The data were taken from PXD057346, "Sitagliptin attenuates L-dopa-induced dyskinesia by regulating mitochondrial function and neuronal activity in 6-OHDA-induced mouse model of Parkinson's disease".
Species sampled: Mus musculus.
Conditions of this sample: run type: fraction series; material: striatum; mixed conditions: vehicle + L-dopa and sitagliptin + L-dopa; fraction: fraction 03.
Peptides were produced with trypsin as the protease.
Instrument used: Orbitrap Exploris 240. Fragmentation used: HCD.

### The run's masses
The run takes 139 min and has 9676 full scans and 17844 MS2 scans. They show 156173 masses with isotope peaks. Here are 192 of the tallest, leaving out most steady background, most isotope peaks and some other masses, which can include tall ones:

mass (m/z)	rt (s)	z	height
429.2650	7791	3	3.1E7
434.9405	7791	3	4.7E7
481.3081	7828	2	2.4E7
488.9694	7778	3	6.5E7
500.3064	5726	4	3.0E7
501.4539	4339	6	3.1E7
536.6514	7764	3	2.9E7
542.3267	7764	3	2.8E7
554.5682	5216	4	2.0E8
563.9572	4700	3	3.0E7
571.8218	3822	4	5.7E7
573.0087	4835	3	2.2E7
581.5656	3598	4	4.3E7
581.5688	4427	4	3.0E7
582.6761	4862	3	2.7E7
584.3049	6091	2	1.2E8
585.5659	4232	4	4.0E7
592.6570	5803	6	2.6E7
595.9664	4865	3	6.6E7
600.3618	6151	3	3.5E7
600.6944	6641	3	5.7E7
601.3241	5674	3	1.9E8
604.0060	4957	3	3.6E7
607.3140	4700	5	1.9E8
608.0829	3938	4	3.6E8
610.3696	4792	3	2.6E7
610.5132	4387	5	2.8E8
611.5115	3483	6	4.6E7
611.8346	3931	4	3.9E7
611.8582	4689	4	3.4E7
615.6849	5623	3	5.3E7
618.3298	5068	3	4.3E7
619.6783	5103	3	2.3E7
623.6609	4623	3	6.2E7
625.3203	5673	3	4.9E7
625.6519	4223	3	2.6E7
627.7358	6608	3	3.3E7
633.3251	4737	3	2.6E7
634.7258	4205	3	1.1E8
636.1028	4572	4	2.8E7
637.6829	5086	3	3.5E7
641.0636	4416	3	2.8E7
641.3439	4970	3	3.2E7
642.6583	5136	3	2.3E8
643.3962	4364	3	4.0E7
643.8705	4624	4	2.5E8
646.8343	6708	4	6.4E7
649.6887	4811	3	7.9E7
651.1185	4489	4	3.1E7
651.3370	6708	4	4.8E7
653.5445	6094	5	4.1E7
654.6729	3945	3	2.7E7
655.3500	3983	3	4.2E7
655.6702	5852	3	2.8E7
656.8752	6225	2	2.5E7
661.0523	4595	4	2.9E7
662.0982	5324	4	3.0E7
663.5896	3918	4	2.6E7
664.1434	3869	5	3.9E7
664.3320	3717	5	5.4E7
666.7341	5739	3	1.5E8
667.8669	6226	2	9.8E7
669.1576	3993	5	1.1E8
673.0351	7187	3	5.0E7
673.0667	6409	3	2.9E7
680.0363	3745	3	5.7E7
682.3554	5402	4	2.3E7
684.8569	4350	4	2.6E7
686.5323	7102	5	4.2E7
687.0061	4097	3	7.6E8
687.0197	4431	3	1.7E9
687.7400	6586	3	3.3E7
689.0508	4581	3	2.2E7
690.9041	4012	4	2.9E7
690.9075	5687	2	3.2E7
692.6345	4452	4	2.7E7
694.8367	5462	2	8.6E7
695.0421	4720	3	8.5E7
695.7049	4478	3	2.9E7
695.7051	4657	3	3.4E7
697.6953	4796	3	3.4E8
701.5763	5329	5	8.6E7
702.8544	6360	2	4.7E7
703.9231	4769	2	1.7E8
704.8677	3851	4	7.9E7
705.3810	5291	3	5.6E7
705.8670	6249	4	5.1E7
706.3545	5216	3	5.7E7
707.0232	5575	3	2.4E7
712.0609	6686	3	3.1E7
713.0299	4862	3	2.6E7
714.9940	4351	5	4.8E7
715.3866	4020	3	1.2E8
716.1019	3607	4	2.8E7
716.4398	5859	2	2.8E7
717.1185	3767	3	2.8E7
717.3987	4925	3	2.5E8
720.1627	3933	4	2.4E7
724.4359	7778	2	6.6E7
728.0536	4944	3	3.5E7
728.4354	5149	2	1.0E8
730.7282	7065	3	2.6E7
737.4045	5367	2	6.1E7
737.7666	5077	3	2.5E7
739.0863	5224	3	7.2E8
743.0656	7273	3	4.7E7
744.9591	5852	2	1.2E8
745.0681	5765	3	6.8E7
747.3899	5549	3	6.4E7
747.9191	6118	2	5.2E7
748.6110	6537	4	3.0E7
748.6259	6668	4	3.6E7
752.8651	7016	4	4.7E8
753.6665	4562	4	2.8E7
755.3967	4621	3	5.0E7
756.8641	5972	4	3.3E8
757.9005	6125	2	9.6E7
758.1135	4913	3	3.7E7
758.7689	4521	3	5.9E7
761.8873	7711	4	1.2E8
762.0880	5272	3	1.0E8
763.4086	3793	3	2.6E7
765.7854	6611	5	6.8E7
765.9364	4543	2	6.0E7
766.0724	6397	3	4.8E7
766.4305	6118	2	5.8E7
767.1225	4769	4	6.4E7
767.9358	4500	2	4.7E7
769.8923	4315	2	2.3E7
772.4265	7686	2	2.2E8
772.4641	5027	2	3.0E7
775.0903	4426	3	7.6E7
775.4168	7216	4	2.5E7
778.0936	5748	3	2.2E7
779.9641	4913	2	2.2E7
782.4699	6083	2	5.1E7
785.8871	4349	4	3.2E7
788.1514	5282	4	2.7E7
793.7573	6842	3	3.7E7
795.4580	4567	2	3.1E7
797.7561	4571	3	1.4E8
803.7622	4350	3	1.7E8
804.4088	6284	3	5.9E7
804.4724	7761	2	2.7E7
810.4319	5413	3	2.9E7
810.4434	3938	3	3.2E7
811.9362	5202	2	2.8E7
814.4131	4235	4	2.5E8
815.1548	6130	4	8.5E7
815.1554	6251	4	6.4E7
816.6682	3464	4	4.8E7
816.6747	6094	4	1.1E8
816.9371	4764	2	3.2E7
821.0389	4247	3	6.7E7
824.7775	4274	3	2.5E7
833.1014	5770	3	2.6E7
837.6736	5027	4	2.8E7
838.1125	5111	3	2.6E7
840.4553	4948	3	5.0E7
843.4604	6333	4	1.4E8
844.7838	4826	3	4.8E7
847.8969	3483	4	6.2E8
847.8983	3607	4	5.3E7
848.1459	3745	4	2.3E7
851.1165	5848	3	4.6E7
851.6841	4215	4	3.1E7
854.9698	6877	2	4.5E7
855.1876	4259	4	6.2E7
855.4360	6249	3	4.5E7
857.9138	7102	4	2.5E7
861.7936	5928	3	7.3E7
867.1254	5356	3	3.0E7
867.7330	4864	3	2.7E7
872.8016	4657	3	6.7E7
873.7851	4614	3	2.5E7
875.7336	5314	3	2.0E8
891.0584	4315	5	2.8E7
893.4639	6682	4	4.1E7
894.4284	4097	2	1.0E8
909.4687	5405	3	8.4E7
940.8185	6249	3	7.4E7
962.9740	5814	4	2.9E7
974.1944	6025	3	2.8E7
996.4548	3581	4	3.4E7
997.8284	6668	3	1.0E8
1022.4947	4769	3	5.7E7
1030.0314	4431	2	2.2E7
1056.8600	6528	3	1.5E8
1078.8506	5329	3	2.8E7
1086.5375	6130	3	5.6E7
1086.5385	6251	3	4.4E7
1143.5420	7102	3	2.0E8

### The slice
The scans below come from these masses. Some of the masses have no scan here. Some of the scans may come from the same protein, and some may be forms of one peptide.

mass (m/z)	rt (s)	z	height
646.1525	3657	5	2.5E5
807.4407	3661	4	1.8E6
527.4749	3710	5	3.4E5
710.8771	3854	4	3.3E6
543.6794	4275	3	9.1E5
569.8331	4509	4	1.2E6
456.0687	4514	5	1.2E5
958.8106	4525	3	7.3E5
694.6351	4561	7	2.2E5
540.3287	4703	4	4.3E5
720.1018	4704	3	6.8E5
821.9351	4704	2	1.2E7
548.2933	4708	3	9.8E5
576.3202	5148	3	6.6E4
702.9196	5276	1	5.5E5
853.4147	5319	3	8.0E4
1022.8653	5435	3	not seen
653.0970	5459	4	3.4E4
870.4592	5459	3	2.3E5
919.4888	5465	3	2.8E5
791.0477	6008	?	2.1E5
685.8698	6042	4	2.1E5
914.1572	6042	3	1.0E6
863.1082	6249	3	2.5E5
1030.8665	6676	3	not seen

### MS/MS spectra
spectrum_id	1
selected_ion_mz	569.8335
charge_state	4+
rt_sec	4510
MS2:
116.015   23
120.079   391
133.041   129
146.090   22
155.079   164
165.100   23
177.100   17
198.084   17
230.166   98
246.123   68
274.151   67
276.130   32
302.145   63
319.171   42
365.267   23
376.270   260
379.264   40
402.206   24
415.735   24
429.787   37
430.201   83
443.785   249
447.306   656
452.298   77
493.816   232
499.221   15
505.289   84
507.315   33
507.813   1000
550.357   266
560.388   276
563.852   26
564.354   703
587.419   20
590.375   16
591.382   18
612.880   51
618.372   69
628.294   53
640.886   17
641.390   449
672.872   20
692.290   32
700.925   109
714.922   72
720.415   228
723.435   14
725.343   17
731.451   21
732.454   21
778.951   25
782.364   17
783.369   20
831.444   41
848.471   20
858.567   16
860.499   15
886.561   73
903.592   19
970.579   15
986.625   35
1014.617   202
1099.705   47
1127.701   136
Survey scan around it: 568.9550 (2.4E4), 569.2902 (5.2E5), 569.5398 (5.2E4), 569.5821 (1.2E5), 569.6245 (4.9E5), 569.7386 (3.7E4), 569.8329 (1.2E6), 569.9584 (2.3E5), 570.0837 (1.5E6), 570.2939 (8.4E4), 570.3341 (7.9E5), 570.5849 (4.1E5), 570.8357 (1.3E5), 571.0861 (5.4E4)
Peptide: (tmt)-K(tmt)GLEQIPGFQC(cam)LAK(tmt) (secure)
From: Serine hydrolase RBBP9 (Rbbp9, O88851)
Assignments: y1 = 376.27 | y2 = 447.31 | y3 = 560.39 | y4 = 720.42 | y5 = 848.47 | b1 = 587.42 | b3²⁺ = 379.26 | b4 = 886.56 | b4²⁺ = 443.79 | b5 = 1014.62 | b5²⁺ = 507.81 | b6 = 1127.70 | b6²⁺ = 564.35 | b7²⁺ = 612.88 | b8²⁺ = 641.39 | b9²⁺ = 714.92 | b10²⁺ = 778.95 | y5-NH3 = 831.44 | a4 = 858.57 | a5 = 986.63 | a6 = 1099.71 | PG internal = 155.08 | FQ internal = 276.13 | PGF internal = 302.15 | PGFQ internal = 430.20 | imm. F = 120.08 | imm. C(cam) = 133.04 | tag ion = 230.17
Likely co-fragmented peptide: (tmt)-FQILEGPPESM(ox)GR (3+, m/z 569.29): b2 = 505.29 | b3 = 618.37 | y6 = 692.29 | b4 = 731.45 | b5 = 860.50

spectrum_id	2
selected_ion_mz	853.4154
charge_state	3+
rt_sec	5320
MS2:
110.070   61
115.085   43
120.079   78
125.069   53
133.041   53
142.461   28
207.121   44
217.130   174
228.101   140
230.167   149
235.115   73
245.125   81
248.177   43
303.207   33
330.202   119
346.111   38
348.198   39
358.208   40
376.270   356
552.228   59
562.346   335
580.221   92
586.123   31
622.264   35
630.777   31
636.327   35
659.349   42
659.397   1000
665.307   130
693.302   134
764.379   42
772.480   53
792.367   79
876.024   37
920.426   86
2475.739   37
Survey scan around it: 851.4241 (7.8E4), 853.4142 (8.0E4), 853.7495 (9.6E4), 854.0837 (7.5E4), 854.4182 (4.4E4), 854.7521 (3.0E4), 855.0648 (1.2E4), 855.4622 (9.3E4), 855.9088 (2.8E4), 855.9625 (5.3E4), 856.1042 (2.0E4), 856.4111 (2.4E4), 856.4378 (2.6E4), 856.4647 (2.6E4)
Peptide: ANC(cam)PHIVQFGSTDDPFLPWK(tmt) (probable)
From: Serine hydrolase RBBP9 (Rbbp9, O88851)
Assignments: y1 = 376.27 | y2 = 562.35 | y3 = 659.40 | y3²⁺ = 330.20 | y4 = 772.48 | b3 = 346.11 | b5 = 580.22 | b6 = 693.30 | b7 = 792.37 | b8 = 920.43 | a5 = 552.23 | a6 = 665.31 | a7 = 764.38 | PH-CO internal = 207.12 | PF-CO internal = 217.13 | PH internal = 235.12 | PF internal = 245.13 | PHI internal = 348.20 | PFL internal = 358.21 | imm. H = 110.07 | imm. F = 120.08 | imm. C(cam) = 133.04 | tag ion = 230.17

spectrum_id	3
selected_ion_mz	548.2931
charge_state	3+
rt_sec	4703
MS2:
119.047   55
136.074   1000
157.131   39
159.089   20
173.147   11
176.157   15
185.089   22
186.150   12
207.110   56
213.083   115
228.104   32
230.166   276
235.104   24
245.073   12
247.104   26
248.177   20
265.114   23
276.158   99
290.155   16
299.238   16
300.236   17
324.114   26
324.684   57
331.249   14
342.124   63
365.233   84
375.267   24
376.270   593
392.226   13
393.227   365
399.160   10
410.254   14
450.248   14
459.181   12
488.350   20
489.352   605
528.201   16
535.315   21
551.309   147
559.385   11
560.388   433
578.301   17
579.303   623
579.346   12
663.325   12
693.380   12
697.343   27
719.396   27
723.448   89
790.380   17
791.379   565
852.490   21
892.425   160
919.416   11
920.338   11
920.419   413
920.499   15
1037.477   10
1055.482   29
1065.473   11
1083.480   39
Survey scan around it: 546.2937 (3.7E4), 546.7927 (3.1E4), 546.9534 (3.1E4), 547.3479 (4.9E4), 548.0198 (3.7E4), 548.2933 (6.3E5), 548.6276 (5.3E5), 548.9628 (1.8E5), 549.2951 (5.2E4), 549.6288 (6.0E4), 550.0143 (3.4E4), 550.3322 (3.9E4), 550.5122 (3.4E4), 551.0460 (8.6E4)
Peptide: (tmt)-YWPDEYALK(tmt) (secure)
From: Tyrosine-protein phosphatase non-receptor type 11 (Ptpn11, P35235)
Assignments: y1 = 376.27 | y2 = 489.35 | y3 = 560.39 | y4 = 723.45 | y5 = 852.49 | b1 = 393.23 | b2 = 579.30 | b4 = 791.38 | b5 = 920.42 | b6 = 1083.48 | b6-H2O = 1065.47 | a1 = 365.23 | a2 = 551.31 | a5 = 892.43 | a6 = 1055.48 | PD-CO internal = 185.09 | YA-CO internal = 207.11 | PD internal = 213.08 | YA internal = 235.10 | DE internal = 245.07 | PDE-H2O internal = 324.11 | PDE internal = 342.12 | WPD internal = 399.16 | WPDE internal = 528.20 | imm. Y = 136.07 | imm. W = 159.09 | tag ion = 230.17

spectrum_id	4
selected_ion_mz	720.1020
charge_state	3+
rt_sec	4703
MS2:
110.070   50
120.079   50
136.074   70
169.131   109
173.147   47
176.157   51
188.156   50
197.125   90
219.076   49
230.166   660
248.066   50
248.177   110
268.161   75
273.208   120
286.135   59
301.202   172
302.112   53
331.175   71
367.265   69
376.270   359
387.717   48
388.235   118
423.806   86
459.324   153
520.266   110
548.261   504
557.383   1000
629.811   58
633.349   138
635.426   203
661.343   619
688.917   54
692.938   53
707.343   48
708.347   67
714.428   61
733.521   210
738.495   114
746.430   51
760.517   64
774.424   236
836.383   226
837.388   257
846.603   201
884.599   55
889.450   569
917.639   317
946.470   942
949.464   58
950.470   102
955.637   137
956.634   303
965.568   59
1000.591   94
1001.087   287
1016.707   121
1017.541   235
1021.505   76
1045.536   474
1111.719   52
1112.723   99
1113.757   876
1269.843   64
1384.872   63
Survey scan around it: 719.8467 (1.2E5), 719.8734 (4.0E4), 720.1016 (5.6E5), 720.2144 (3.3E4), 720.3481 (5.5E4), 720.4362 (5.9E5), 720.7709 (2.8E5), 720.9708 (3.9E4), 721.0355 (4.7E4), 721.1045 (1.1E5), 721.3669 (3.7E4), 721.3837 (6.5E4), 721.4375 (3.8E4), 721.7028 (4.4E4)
Peptide: (tmt)-ASC(cam)LLDGVPVALK(tmt)K(tmt) (secure)
From: Serine/threonine-protein kinase Nek7 (Nek7, Q9ES74)
Assignments: y1 = 376.27 | y2 = 733.52 | y2²⁺ = 367.27 | y3 = 846.60 | y3²⁺ = 423.81 | y4 = 917.64 | y4²⁺ = 459.32 | y5 = 1016.71 | y6 = 1113.76 | y6²⁺ = 557.38 | y8 = 1269.84 | y8²⁺ = 635.43 | y9 = 1384.87 | y9²⁺ = 692.94 | b1 = 301.20 | b2 = 388.24 | b3 = 548.26 | b4 = 661.34 | b5 = 774.42 | b6 = 889.45 | b7 = 946.47 | b8 = 1045.54 | a1 = 273.21 | a3 = 520.27 | a4 = 633.35 | a5 = 746.43 | a8 = 1017.54 | precursor-NH3³⁺ = 714.43 | VP-CO internal = 169.13 | VP internal = 197.13 | SC(cam) internal = 248.07 | PVA internal = 268.16 | LDG internal = 286.14 | PVALK(tmt) internal = 738.50 | tag ion = 230.17

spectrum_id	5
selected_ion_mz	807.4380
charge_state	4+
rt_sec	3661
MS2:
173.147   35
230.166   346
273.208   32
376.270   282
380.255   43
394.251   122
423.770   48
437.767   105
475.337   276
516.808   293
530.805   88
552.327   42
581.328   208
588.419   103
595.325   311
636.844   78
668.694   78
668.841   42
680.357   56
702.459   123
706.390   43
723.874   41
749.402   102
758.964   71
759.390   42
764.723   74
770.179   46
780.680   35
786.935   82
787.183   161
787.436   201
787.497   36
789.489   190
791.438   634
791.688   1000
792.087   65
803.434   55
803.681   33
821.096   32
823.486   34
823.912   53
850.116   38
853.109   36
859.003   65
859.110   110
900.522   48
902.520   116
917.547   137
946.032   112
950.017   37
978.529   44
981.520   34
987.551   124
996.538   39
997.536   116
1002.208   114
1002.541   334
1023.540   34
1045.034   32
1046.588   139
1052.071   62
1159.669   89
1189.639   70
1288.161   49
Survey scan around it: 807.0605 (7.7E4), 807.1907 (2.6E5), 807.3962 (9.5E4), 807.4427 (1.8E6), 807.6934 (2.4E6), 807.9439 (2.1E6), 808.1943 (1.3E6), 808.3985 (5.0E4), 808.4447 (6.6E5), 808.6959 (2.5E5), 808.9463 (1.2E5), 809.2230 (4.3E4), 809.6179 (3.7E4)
Peptide: (tmt)-AK(tmt)ESWEM(ox)SSAEK(tmt)LEQSNIVK(tmt) (secure)
From: Peptidyl-prolyl cis-trans isomerase FKBP4 (Fkbp4, P30416)
Assignments: y1 = 376.27 | y2 = 475.34 | y3 = 588.42 | y4 = 702.46 | y5 = 789.49 | y6 = 917.55 | y7 = 1046.59 | y8 = 1159.67 | y9²⁺ = 758.96 | y10²⁺ = 823.49 | y11²⁺ = 859.00 | y12²⁺ = 902.52 | y13²⁺ = 946.03 | b3 = 787.50 | b3²⁺ = 394.25 | b4²⁺ = 437.77 | b5²⁺ = 530.81 | b6 = 1189.64 | b6²⁺ = 595.33 | b7²⁺ = 668.84 | y6-NH3 = 900.52 | a1 = 273.21 | precursor-CH4SO⁴⁺ = 791.44 | tag ion = 230.17 | precursor-CH4SO⁴⁺+i = 791.69

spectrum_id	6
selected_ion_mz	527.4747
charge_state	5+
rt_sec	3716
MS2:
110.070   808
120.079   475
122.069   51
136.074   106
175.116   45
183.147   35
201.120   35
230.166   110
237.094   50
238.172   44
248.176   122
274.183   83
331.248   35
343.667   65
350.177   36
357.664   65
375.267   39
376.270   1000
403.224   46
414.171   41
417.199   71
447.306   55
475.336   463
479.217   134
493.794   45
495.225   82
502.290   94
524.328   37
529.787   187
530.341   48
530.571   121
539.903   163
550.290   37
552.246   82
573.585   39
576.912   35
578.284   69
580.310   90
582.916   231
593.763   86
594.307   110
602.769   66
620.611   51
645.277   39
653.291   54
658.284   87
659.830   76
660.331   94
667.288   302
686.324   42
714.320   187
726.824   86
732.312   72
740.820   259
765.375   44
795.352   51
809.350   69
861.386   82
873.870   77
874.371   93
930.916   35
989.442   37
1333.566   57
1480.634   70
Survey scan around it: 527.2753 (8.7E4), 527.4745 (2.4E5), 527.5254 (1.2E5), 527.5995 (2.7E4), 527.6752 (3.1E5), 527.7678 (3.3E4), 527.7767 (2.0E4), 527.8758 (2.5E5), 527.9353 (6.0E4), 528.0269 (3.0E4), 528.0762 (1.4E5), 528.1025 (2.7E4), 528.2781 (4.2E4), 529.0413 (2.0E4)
Peptide: FTDRGHFQNTEFHELISVVK(tmt) (secure)
From: Serine hydrolase RBBP9 (Rbbp9, O88851)
Assignments: y1 = 376.27 | y2 = 475.34 | y2²⁺ = 238.17 | b6 = 714.32 | b6²⁺ = 357.66 | b7 = 861.39 | b8 = 989.44 | b8²⁺ = 495.23 | b9²⁺ = 552.25 | b10²⁺ = 602.77 | b11 = 1333.57 | b11²⁺ = 667.29 | b12 = 1480.63 | b12²⁺ = 740.82 | b13²⁺ = 809.35 | b13³⁺ = 539.90 | b14²⁺ = 873.87 | b14³⁺ = 582.92 | b15³⁺ = 620.61 | b10-H2O²⁺ = 593.76 | b11-H2O²⁺ = 658.28 | b12-NH3²⁺ = 732.31 | a6 = 686.32 | IS internal = 201.12 | EFH internal = 414.17 | imm. H = 110.07 | imm. F = 120.08 | tag ion = 230.17 | b14²⁺+i = 874.37

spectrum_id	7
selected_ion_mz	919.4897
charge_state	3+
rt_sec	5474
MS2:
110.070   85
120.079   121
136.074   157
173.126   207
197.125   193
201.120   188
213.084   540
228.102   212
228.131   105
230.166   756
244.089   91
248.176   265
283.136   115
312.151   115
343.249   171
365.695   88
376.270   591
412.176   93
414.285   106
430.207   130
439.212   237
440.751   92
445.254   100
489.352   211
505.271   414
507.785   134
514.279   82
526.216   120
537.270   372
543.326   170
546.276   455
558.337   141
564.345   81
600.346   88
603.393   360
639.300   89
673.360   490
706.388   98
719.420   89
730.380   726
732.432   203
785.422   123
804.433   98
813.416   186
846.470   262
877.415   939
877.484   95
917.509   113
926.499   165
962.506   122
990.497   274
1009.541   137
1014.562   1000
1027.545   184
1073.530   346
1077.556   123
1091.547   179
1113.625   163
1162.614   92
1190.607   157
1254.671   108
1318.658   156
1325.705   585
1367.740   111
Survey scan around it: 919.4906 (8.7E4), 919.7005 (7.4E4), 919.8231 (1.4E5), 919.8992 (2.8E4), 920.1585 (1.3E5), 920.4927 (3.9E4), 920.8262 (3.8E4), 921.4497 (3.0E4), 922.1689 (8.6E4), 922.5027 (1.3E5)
Peptide: (tmt)-TNLDGM(ox)ITVQLPDVPANENIK(tmt) (secure)
From: Receptor-type tyrosine-protein phosphatase delta (Ptprd, Q64487)
Assignments: y1 = 376.27 | y2 = 489.35 | y3 = 603.39 | y4 = 732.43 | y5 = 846.47 | y6 = 917.51 | y7 = 1014.56 | y7²⁺ = 507.79 | y8 = 1113.63 | y10 = 1325.71 | b2 = 445.25 | b3 = 558.34 | b4 = 673.36 | b5 = 730.38 | b6 = 877.42 | b7 = 990.50 | b8 = 1091.55 | b9 = 1190.61 | b10 = 1318.66 | b6-CH4SO = 813.42 | b7-CH4SO = 926.50 | b8-CH4SO = 1027.55 | b8-H2O = 1073.53 | b10-CH4SO = 1254.67 | a7 = 962.51 | a9 = 1162.61 | TV-CO internal = 173.13 | VP internal = 197.13 | TV internal = 201.12 | PD internal = 213.08 | NL internal = 228.13 | NE internal = 244.09 | PAN internal = 283.14 | PDV internal = 312.15 | PANE internal = 412.18 | PANEN internal = 526.22 | PANENI internal = 639.30 | tag ion = 230.17

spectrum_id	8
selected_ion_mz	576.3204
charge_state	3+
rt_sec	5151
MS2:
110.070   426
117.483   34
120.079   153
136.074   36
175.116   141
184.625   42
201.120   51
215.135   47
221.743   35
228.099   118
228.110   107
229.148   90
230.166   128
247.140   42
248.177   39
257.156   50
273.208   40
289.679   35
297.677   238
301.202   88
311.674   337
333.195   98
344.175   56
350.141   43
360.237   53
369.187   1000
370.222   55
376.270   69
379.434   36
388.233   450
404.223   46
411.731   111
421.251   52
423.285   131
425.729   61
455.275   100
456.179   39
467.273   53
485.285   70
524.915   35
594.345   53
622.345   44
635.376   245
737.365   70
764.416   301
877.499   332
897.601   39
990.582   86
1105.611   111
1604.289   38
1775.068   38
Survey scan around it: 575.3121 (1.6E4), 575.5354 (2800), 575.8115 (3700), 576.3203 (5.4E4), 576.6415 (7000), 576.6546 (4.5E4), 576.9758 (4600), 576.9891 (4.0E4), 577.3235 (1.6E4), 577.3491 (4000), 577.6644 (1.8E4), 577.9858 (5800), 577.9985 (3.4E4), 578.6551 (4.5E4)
Peptide: (tmt)-ASPHDILETIFVR (secure)
From: Autophagy-related protein 13 (Atg13, Q91YI1)
Assignments: y1 = 175.12 | y3 = 421.25 | y5 = 635.38 | y6 = 764.42 | y7 = 877.50 | y8 = 990.58 | y9 = 1105.61 | b1 = 301.20 | b2 = 388.23 | b3 = 485.29 | b4 = 622.35 | b4²⁺ = 311.67 | b5 = 737.37 | b5²⁺ = 369.19 | b6²⁺ = 425.73 | y2-NH3 = 257.16 | y3-NH3 = 404.22 | b2-H2O = 370.22 | b3-H2O = 467.27 | a1 = 273.21 | a2 = 360.24 | a4 = 594.35 | TI internal = 215.14 | FV internal = 247.14 | LET internal = 344.18 | PHD internal = 350.14 | imm. H = 110.07 | imm. F = 120.08 | tag ion = 230.17

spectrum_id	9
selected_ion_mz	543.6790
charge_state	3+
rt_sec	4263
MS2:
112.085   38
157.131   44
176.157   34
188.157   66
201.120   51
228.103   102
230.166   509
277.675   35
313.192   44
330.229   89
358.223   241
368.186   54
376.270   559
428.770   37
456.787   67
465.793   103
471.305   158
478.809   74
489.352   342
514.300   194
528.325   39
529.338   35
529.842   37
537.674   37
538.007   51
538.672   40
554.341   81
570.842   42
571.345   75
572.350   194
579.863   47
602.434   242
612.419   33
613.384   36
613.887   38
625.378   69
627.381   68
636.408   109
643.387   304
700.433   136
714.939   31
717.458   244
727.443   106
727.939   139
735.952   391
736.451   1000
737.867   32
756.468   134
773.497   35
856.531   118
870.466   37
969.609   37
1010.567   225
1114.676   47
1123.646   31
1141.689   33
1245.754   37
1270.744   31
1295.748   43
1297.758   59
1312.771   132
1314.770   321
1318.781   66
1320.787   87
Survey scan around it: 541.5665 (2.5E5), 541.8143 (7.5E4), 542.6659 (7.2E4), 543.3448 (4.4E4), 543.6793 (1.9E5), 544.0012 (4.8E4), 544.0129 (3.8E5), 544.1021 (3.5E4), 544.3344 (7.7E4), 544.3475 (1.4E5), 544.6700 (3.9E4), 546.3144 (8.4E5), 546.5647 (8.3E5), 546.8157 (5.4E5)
Peptide: (tmt)-QLTALRDLIK(tmt) (secure)
From: Arf-GAP with SH3 domain, ANK repeat and PH domain-containing protein 1 (Asap1, Q9QWY8)
Assignments: y1 = 376.27 | y2 = 489.35 | y3 = 602.43 | y4 = 717.46 | y7²⁺ = 529.34 | y8²⁺ = 579.86 | y9²⁺ = 636.41 | b1 = 358.22 | b2 = 471.31 | b3 = 572.35 | b4 = 643.39 | b5 = 756.47 | b6²⁺ = 456.79 | b7²⁺ = 514.30 | b8²⁺ = 570.84 | b9²⁺ = 627.38 | y4-NH3 = 700.43 | y5-NH3 = 856.53 | y5-NH3²⁺ = 428.77 | y6-NH3 = 969.61 | y8-NH3 = 1141.69 | b3-H2O = 554.34 | b4-H2O = 625.38 | b7-NH3 = 1010.57 | b8-NH3 = 1123.65 | a1 = 330.23 | precursor-H2O³⁺ = 537.67 | precursor-NH3³⁺ = 538.01 | imm. R-NH3 = 112.09 | tag ion = 230.17 | y7²⁺+i = 529.84

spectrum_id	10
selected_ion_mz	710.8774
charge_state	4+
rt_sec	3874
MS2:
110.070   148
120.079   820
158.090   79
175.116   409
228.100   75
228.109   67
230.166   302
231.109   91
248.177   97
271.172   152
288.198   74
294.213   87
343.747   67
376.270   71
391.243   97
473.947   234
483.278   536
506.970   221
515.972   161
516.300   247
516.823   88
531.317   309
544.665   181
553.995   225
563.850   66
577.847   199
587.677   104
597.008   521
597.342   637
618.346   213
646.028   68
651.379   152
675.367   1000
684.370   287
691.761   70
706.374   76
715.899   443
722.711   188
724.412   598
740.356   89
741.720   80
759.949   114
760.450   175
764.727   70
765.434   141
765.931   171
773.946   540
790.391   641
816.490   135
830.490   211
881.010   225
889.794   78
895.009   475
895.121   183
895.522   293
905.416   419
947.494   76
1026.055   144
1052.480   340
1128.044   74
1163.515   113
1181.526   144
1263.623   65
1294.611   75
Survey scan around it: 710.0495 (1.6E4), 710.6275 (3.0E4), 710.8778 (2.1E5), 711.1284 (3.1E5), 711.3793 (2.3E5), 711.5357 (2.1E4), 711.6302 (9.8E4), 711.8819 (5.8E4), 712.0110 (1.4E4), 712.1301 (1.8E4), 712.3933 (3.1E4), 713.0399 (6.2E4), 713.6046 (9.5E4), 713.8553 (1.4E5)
Peptide: (tmt)-K(tmt)VSNQRFEVIEFDDGSGSVLR (secure)
From: Receptor-type tyrosine-protein phosphatase delta (Ptprd, Q64487)
Assignments: y1 = 175.12 | y2 = 288.20 | y5 = 531.32 | y6 = 618.35 | y7 = 675.37 | y8 = 790.39 | y9 = 905.42 | y10 = 1052.48 | y11 = 1181.53 | y12 = 1294.61 | b1²⁺ = 294.21 | b2²⁺ = 343.75 | b6³⁺ = 391.24 | b8²⁺ = 724.41 | b8³⁺ = 483.28 | b9²⁺ = 773.95 | b9³⁺ = 516.30 | b10²⁺ = 830.49 | b10³⁺ = 554.00 | b11²⁺ = 895.01 | b11³⁺ = 597.01 | b12³⁺ = 646.03 | b13²⁺ = 1026.06 | b13³⁺ = 684.37 | b14³⁺ = 722.71 | b15³⁺ = 741.72 | y1-NH3 = 158.09 | y2-NH3 = 271.17 | y11-H2O = 1163.52 | b6-NH3²⁺ = 577.85 | b7-NH3²⁺ = 651.38 | b8-NH3²⁺ = 715.90 | b9-NH3²⁺ = 765.43 | precursor-H2O⁴⁺ = 706.37 | precursor³⁺ = 947.49 | imm. F = 120.08 | tag ion = 230.17 | b11³⁺+i = 597.34 | b9-NH3²⁺+i = 765.93

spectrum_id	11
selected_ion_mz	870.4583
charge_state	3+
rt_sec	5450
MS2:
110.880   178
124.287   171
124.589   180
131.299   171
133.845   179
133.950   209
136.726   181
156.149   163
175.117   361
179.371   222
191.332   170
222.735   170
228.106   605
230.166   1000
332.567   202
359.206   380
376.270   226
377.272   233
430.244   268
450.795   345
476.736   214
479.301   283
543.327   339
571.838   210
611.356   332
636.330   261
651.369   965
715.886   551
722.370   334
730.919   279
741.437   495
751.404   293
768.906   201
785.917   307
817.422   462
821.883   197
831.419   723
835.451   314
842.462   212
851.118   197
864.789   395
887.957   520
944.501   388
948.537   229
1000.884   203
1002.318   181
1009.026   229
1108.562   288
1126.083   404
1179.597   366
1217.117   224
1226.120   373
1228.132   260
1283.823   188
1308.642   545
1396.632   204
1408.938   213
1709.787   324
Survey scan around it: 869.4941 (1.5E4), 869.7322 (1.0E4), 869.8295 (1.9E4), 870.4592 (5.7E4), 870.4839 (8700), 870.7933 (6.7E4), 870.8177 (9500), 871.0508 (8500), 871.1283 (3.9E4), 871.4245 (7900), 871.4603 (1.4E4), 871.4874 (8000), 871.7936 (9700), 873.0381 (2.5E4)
Peptide: (tmt)-EAIK(tmt)GAGTDEAC(cam)LIEIFASR (secure)
From: Annexin A11 (Anxa11, P97384)
Assignments: y1 = 175.12 | y6 = 722.37 | y7 = 835.45 | y8 = 948.54 | y9 = 1108.56 | y10 = 1179.60 | y11 = 1308.64 | y16 = 1709.79 | y19²⁺ = 1126.08 | b1 = 359.21 | b2 = 430.24 | b3 = 543.33 | b4²⁺ = 450.80 | b5²⁺ = 479.30 | b9²⁺ = 651.37 | b10²⁺ = 715.89 | b11²⁺ = 751.40 | b12²⁺ = 831.42 | b13²⁺ = 887.96 | b14²⁺ = 944.50 | b15²⁺ = 1009.03 | precursor-NH3³⁺ = 864.79 | tag ion = 230.17

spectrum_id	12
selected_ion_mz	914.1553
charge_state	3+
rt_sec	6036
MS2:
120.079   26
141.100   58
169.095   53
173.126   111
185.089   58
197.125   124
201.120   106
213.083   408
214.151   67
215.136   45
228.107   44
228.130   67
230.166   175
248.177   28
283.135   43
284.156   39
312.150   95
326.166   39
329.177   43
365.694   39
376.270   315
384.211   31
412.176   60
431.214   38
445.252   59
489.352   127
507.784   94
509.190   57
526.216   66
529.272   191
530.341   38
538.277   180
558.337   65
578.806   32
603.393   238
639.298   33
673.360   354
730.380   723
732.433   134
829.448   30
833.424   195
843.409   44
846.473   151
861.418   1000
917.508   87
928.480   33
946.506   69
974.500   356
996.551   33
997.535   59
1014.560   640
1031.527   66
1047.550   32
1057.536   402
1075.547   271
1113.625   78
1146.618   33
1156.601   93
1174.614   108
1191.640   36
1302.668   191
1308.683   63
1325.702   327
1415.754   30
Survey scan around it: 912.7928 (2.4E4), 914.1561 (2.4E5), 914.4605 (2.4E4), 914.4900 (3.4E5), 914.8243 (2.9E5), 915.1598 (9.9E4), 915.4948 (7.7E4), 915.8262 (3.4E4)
Relative to scan 7, the neutral mass is about 16.00 Da lighter. Shared peaks include scan 7's y3, y4, y5, y6, y7, y7²⁺, y8 and y10. Moved by the same mass: scan 7's b6 to 861.42, b7 to 974.50, b8 to 1075.55, b9 to 1174.61, b10 to 1302.67.
Peptide: (tmt)-TNLDGMITVQLPDVPANENIK(tmt) (secure)
From: Receptor-type tyrosine-protein phosphatase delta (Ptprd, Q64487)
Assignments: y1 = 376.27 | y2 = 489.35 | y3 = 603.39 | y4 = 732.43 | y5 = 846.47 | y6 = 917.51 | y7 = 1014.56 | y7²⁺ = 507.78 | y8 = 1113.63 | y10 = 1325.70 | b2 = 445.25 | b3 = 558.34 | b4 = 673.36 | b5 = 730.38 | b6 = 861.42 | b7 = 974.50 | b8 = 1075.55 | b9 = 1174.61 | b10 = 1302.67 | b11 = 1415.75 | y5-NH3 = 829.45 | y7-H2O = 996.55 | y7-NH3 = 997.54 | y10-NH3 = 1308.68 | b6-H2O = 843.41 | b8-H2O = 1057.54 | b9-H2O = 1156.60 | a3 = 530.34 | a6 = 833.42 | a7 = 946.51 | a8 = 1047.55 | a9 = 1146.62 | PA-CO internal = 141.10 | PA internal = 169.10 | TV-CO internal = 173.13 | PD-CO internal = 185.09 | VP internal = 197.13 | TV internal = 201.12 | PD internal = 213.08 | IT internal = 215.14 | NL internal = 228.13 | PAN internal = 283.14 | PDV internal = 312.15 | LPD internal = 326.17 | TVQ internal = 329.18 | PANE internal = 412.18 | PANEN internal = 526.22 | PANENI internal = 639.30 | tag ion = 230.17

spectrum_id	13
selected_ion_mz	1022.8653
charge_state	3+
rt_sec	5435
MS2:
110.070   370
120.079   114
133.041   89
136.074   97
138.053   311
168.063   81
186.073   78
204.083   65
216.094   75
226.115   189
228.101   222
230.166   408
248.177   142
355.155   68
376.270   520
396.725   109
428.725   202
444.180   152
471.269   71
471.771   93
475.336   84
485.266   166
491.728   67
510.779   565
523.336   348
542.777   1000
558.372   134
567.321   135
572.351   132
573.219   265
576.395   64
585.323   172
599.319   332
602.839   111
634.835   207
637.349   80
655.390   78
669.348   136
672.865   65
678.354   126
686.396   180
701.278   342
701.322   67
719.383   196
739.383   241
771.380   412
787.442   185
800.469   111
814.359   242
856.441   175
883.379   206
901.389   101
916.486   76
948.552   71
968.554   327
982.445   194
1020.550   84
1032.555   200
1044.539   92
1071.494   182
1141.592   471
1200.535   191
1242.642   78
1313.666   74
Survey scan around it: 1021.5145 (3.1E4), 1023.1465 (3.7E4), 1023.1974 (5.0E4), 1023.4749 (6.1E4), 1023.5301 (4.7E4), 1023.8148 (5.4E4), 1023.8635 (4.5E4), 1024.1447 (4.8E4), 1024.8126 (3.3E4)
Peptide: (tmt)-QTLM(ox)HLDIASADVLATPQETYFK(tmt) (secure)
From: Mitogen-activated protein kinase kinase kinase 13 (Map3k13, Q1HKZ5)
Assignments: y1 = 376.27 | y2 = 523.34 | y3 = 686.40 | y4 = 787.44 | y5 = 916.49 | y6 = 1044.54 | y7 = 1141.59 | y8 = 1242.64 | y9 = 1313.67 | b3 = 572.35 | b4 = 719.38 | b5 = 856.44 | b5²⁺ = 428.73 | b6²⁺ = 485.27 | b7²⁺ = 542.78 | b8²⁺ = 599.32 | b9²⁺ = 634.84 | b10²⁺ = 678.35 | b12²⁺ = 771.38 | b4-CH4SO = 655.39 | b7-CH4SO = 1020.55 | b10-H2O²⁺ = 669.35 | PQ internal = 226.12 | PQE internal = 355.16 | imm. H = 110.07 | imm. F = 120.08 | imm. Y = 136.07 | tag ion = 230.17

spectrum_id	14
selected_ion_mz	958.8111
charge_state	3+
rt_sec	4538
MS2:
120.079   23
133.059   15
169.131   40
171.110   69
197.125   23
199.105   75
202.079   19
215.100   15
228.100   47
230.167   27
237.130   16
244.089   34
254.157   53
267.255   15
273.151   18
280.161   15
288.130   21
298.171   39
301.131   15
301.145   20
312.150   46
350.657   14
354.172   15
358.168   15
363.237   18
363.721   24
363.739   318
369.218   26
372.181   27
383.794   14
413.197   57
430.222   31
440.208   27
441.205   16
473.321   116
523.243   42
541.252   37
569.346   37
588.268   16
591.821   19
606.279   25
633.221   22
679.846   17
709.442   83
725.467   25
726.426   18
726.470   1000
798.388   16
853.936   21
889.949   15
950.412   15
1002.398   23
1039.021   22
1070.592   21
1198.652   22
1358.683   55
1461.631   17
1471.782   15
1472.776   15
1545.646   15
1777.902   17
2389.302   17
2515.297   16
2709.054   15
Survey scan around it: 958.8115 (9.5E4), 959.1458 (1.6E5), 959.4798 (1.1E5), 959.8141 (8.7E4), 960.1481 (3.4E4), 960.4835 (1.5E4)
Peptide: TPVDQTGVSGGVASFIC(cam)QATGDPRPK(tmt) (probable)
From: Receptor-type tyrosine-protein phosphatase delta (Ptprd, Q64487)
Assignments: y2 = 473.32 | y4 = 726.47 | y4²⁺ = 363.74 | y8 = 1070.59 | y9 = 1198.65 | y10 = 1358.68 | y10²⁺ = 679.85 | y18²⁺ = 1039.02 | b2 = 199.11 | b3 = 298.17 | b4 = 413.20 | b5 = 541.25 | b8 = 798.39 | y4-NH3 = 709.44 | b3-H2O = 280.16 | b5-H2O = 523.24 | a2 = 171.11 | PV-CO internal = 169.13 | PV internal = 197.13 | SGG internal = 202.08 | VD internal = 215.10 | DQ internal = 244.09 | PR internal = 254.16 | QAT internal = 301.15 | PVD internal = 312.15 | QATG internal = 358.17 | PVDQ internal = 440.21 | imm. F = 120.08 | tag ion = 230.17

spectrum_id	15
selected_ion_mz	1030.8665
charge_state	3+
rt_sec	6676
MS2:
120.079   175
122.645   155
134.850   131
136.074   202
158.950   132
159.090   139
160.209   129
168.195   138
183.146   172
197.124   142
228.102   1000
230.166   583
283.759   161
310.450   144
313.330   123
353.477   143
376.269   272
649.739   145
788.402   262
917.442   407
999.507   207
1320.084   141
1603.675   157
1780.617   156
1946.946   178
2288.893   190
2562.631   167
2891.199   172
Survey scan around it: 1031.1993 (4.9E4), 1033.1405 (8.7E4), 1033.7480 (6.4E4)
Peptide: unidentified

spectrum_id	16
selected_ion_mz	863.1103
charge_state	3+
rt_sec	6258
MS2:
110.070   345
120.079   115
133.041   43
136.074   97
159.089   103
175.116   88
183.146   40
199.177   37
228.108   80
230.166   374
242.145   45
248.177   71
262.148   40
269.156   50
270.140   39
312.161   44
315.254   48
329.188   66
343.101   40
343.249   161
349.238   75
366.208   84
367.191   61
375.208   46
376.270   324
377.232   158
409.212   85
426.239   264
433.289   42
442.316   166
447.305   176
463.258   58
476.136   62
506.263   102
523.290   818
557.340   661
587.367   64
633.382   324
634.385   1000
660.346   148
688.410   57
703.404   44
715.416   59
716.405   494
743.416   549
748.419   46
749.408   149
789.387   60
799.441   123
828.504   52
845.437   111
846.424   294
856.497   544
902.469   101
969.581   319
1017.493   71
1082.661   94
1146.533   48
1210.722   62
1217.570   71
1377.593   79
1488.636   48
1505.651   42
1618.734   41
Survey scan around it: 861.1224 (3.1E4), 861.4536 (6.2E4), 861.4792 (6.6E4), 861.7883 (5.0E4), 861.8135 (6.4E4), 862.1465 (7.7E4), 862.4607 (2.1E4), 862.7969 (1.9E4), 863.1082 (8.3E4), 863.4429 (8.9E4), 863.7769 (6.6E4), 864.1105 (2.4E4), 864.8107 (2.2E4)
Peptide: (tmt)-LVDWIILQC(cam)AEDIEHPPPGR (secure)
From: Transgelin-3 (Tagln3, Q9R1Q8)
Assignments: y1 = 175.12 | y3 = 329.19 | y4 = 426.24 | y5 = 523.29 | y5²⁺ = 262.15 | y6 = 660.35 | y7 = 789.39 | y8 = 902.47 | y9 = 1017.49 | y10 = 1146.53 | y11 = 1217.57 | y12 = 1377.59 | y13 = 1505.65 | y14 = 1618.73 | b1 = 343.25 | b2 = 442.32 | b3 = 557.34 | b4 = 743.42 | b5 = 856.50 | b6 = 969.58 | b7 = 1082.66 | b8 = 1210.72 | y3-NH3 = 312.16 | y4-NH3 = 409.21 | y5-NH3 = 506.26 | y13-NH3 = 1488.64 | a1 = 315.25 | a5 = 828.50 | LQ internal = 242.15 | C(cam)AED internal = 476.14 | imm. H = 110.07 | imm. C(cam) = 133.04 | imm. W = 159.09 | tag ion = 230.17

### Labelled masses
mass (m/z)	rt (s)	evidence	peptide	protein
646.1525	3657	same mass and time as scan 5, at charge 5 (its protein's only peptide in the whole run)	(tmt)-AK(tmt)ESWEM(ox)SSAEK(tmt)LEQSNIVK(tmt)	Fkbp4 (rests on one peptide)
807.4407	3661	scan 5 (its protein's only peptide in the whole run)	(tmt)-AK(tmt)ESWEM(ox)SSAEK(tmt)LEQSNIVK(tmt)	Fkbp4 (rests on one peptide)
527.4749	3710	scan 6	FTDRGHFQNTEFHELISVVK(tmt)	Rbbp9
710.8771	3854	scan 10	(tmt)-K(tmt)VSNQRFEVIEFDDGSGSVLR	Ptprd
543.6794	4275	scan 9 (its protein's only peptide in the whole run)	(tmt)-QLTALRDLIK(tmt)	Asap1 (rests on one peptide)
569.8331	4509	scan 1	(tmt)-K(tmt)GLEQIPGFQC(cam)LAK(tmt)	Rbbp9
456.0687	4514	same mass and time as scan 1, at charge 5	(tmt)-K(tmt)GLEQIPGFQC(cam)LAK(tmt)	Rbbp9
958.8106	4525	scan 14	TPVDQTGVSGGVASFIC(cam)QATGDPRPK(tmt)	Ptprd
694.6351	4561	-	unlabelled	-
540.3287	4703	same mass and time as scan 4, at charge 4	(tmt)-ASC(cam)LLDGVPVALK(tmt)K(tmt)	Nek7
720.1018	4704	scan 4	(tmt)-ASC(cam)LLDGVPVALK(tmt)K(tmt)	Nek7
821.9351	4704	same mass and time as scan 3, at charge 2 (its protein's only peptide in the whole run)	(tmt)-YWPDEYALK(tmt)	Ptpn11 (rests on one peptide)
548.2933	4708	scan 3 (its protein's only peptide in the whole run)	(tmt)-YWPDEYALK(tmt)	Ptpn11 (rests on one peptide)
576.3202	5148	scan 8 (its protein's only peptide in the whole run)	(tmt)-ASPHDILETIFVR	Atg13 (rests on one peptide)
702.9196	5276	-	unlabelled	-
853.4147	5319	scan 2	ANC(cam)PHIVQFGSTDDPFLPWK(tmt)	Rbbp9
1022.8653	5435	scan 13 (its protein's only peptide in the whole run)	(tmt)-QTLM(ox)HLDIASADVLATPQETYFK(tmt)	Map3k13 (rests on one peptide)
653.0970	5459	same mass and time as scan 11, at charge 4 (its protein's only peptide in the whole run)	(tmt)-EAIK(tmt)GAGTDEAC(cam)LIEIFASR	Anxa11 (rests on one peptide)
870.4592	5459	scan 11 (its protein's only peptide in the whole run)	(tmt)-EAIK(tmt)GAGTDEAC(cam)LIEIFASR	Anxa11 (rests on one peptide)
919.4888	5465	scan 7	(tmt)-TNLDGM(ox)ITVQLPDVPANENIK(tmt)	Ptprd
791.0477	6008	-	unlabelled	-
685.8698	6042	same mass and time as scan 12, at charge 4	(tmt)-TNLDGMITVQLPDVPANENIK(tmt)	Ptprd
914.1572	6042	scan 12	(tmt)-TNLDGMITVQLPDVPANENIK(tmt)	Ptprd
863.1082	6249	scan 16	(tmt)-LVDWIILQC(cam)AEDIEHPPPGR	Tagln3
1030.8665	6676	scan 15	unlabelled	-

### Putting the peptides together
- Scans 1, 2 and 6: 3 peptides of Serine hydrolase RBBP9 (Rbbp9, O88851). These scans cover residues 29-42, 125-144 and 160-179 of its 186 residues.
- Scans 7, 10, 12 and 14: 3 peptides of Receptor-type tyrosine-protein phosphatase delta (Ptprd, Q64487). These scans cover residues 29-54, 63-83 and 1118-1138 of its 1912 residues.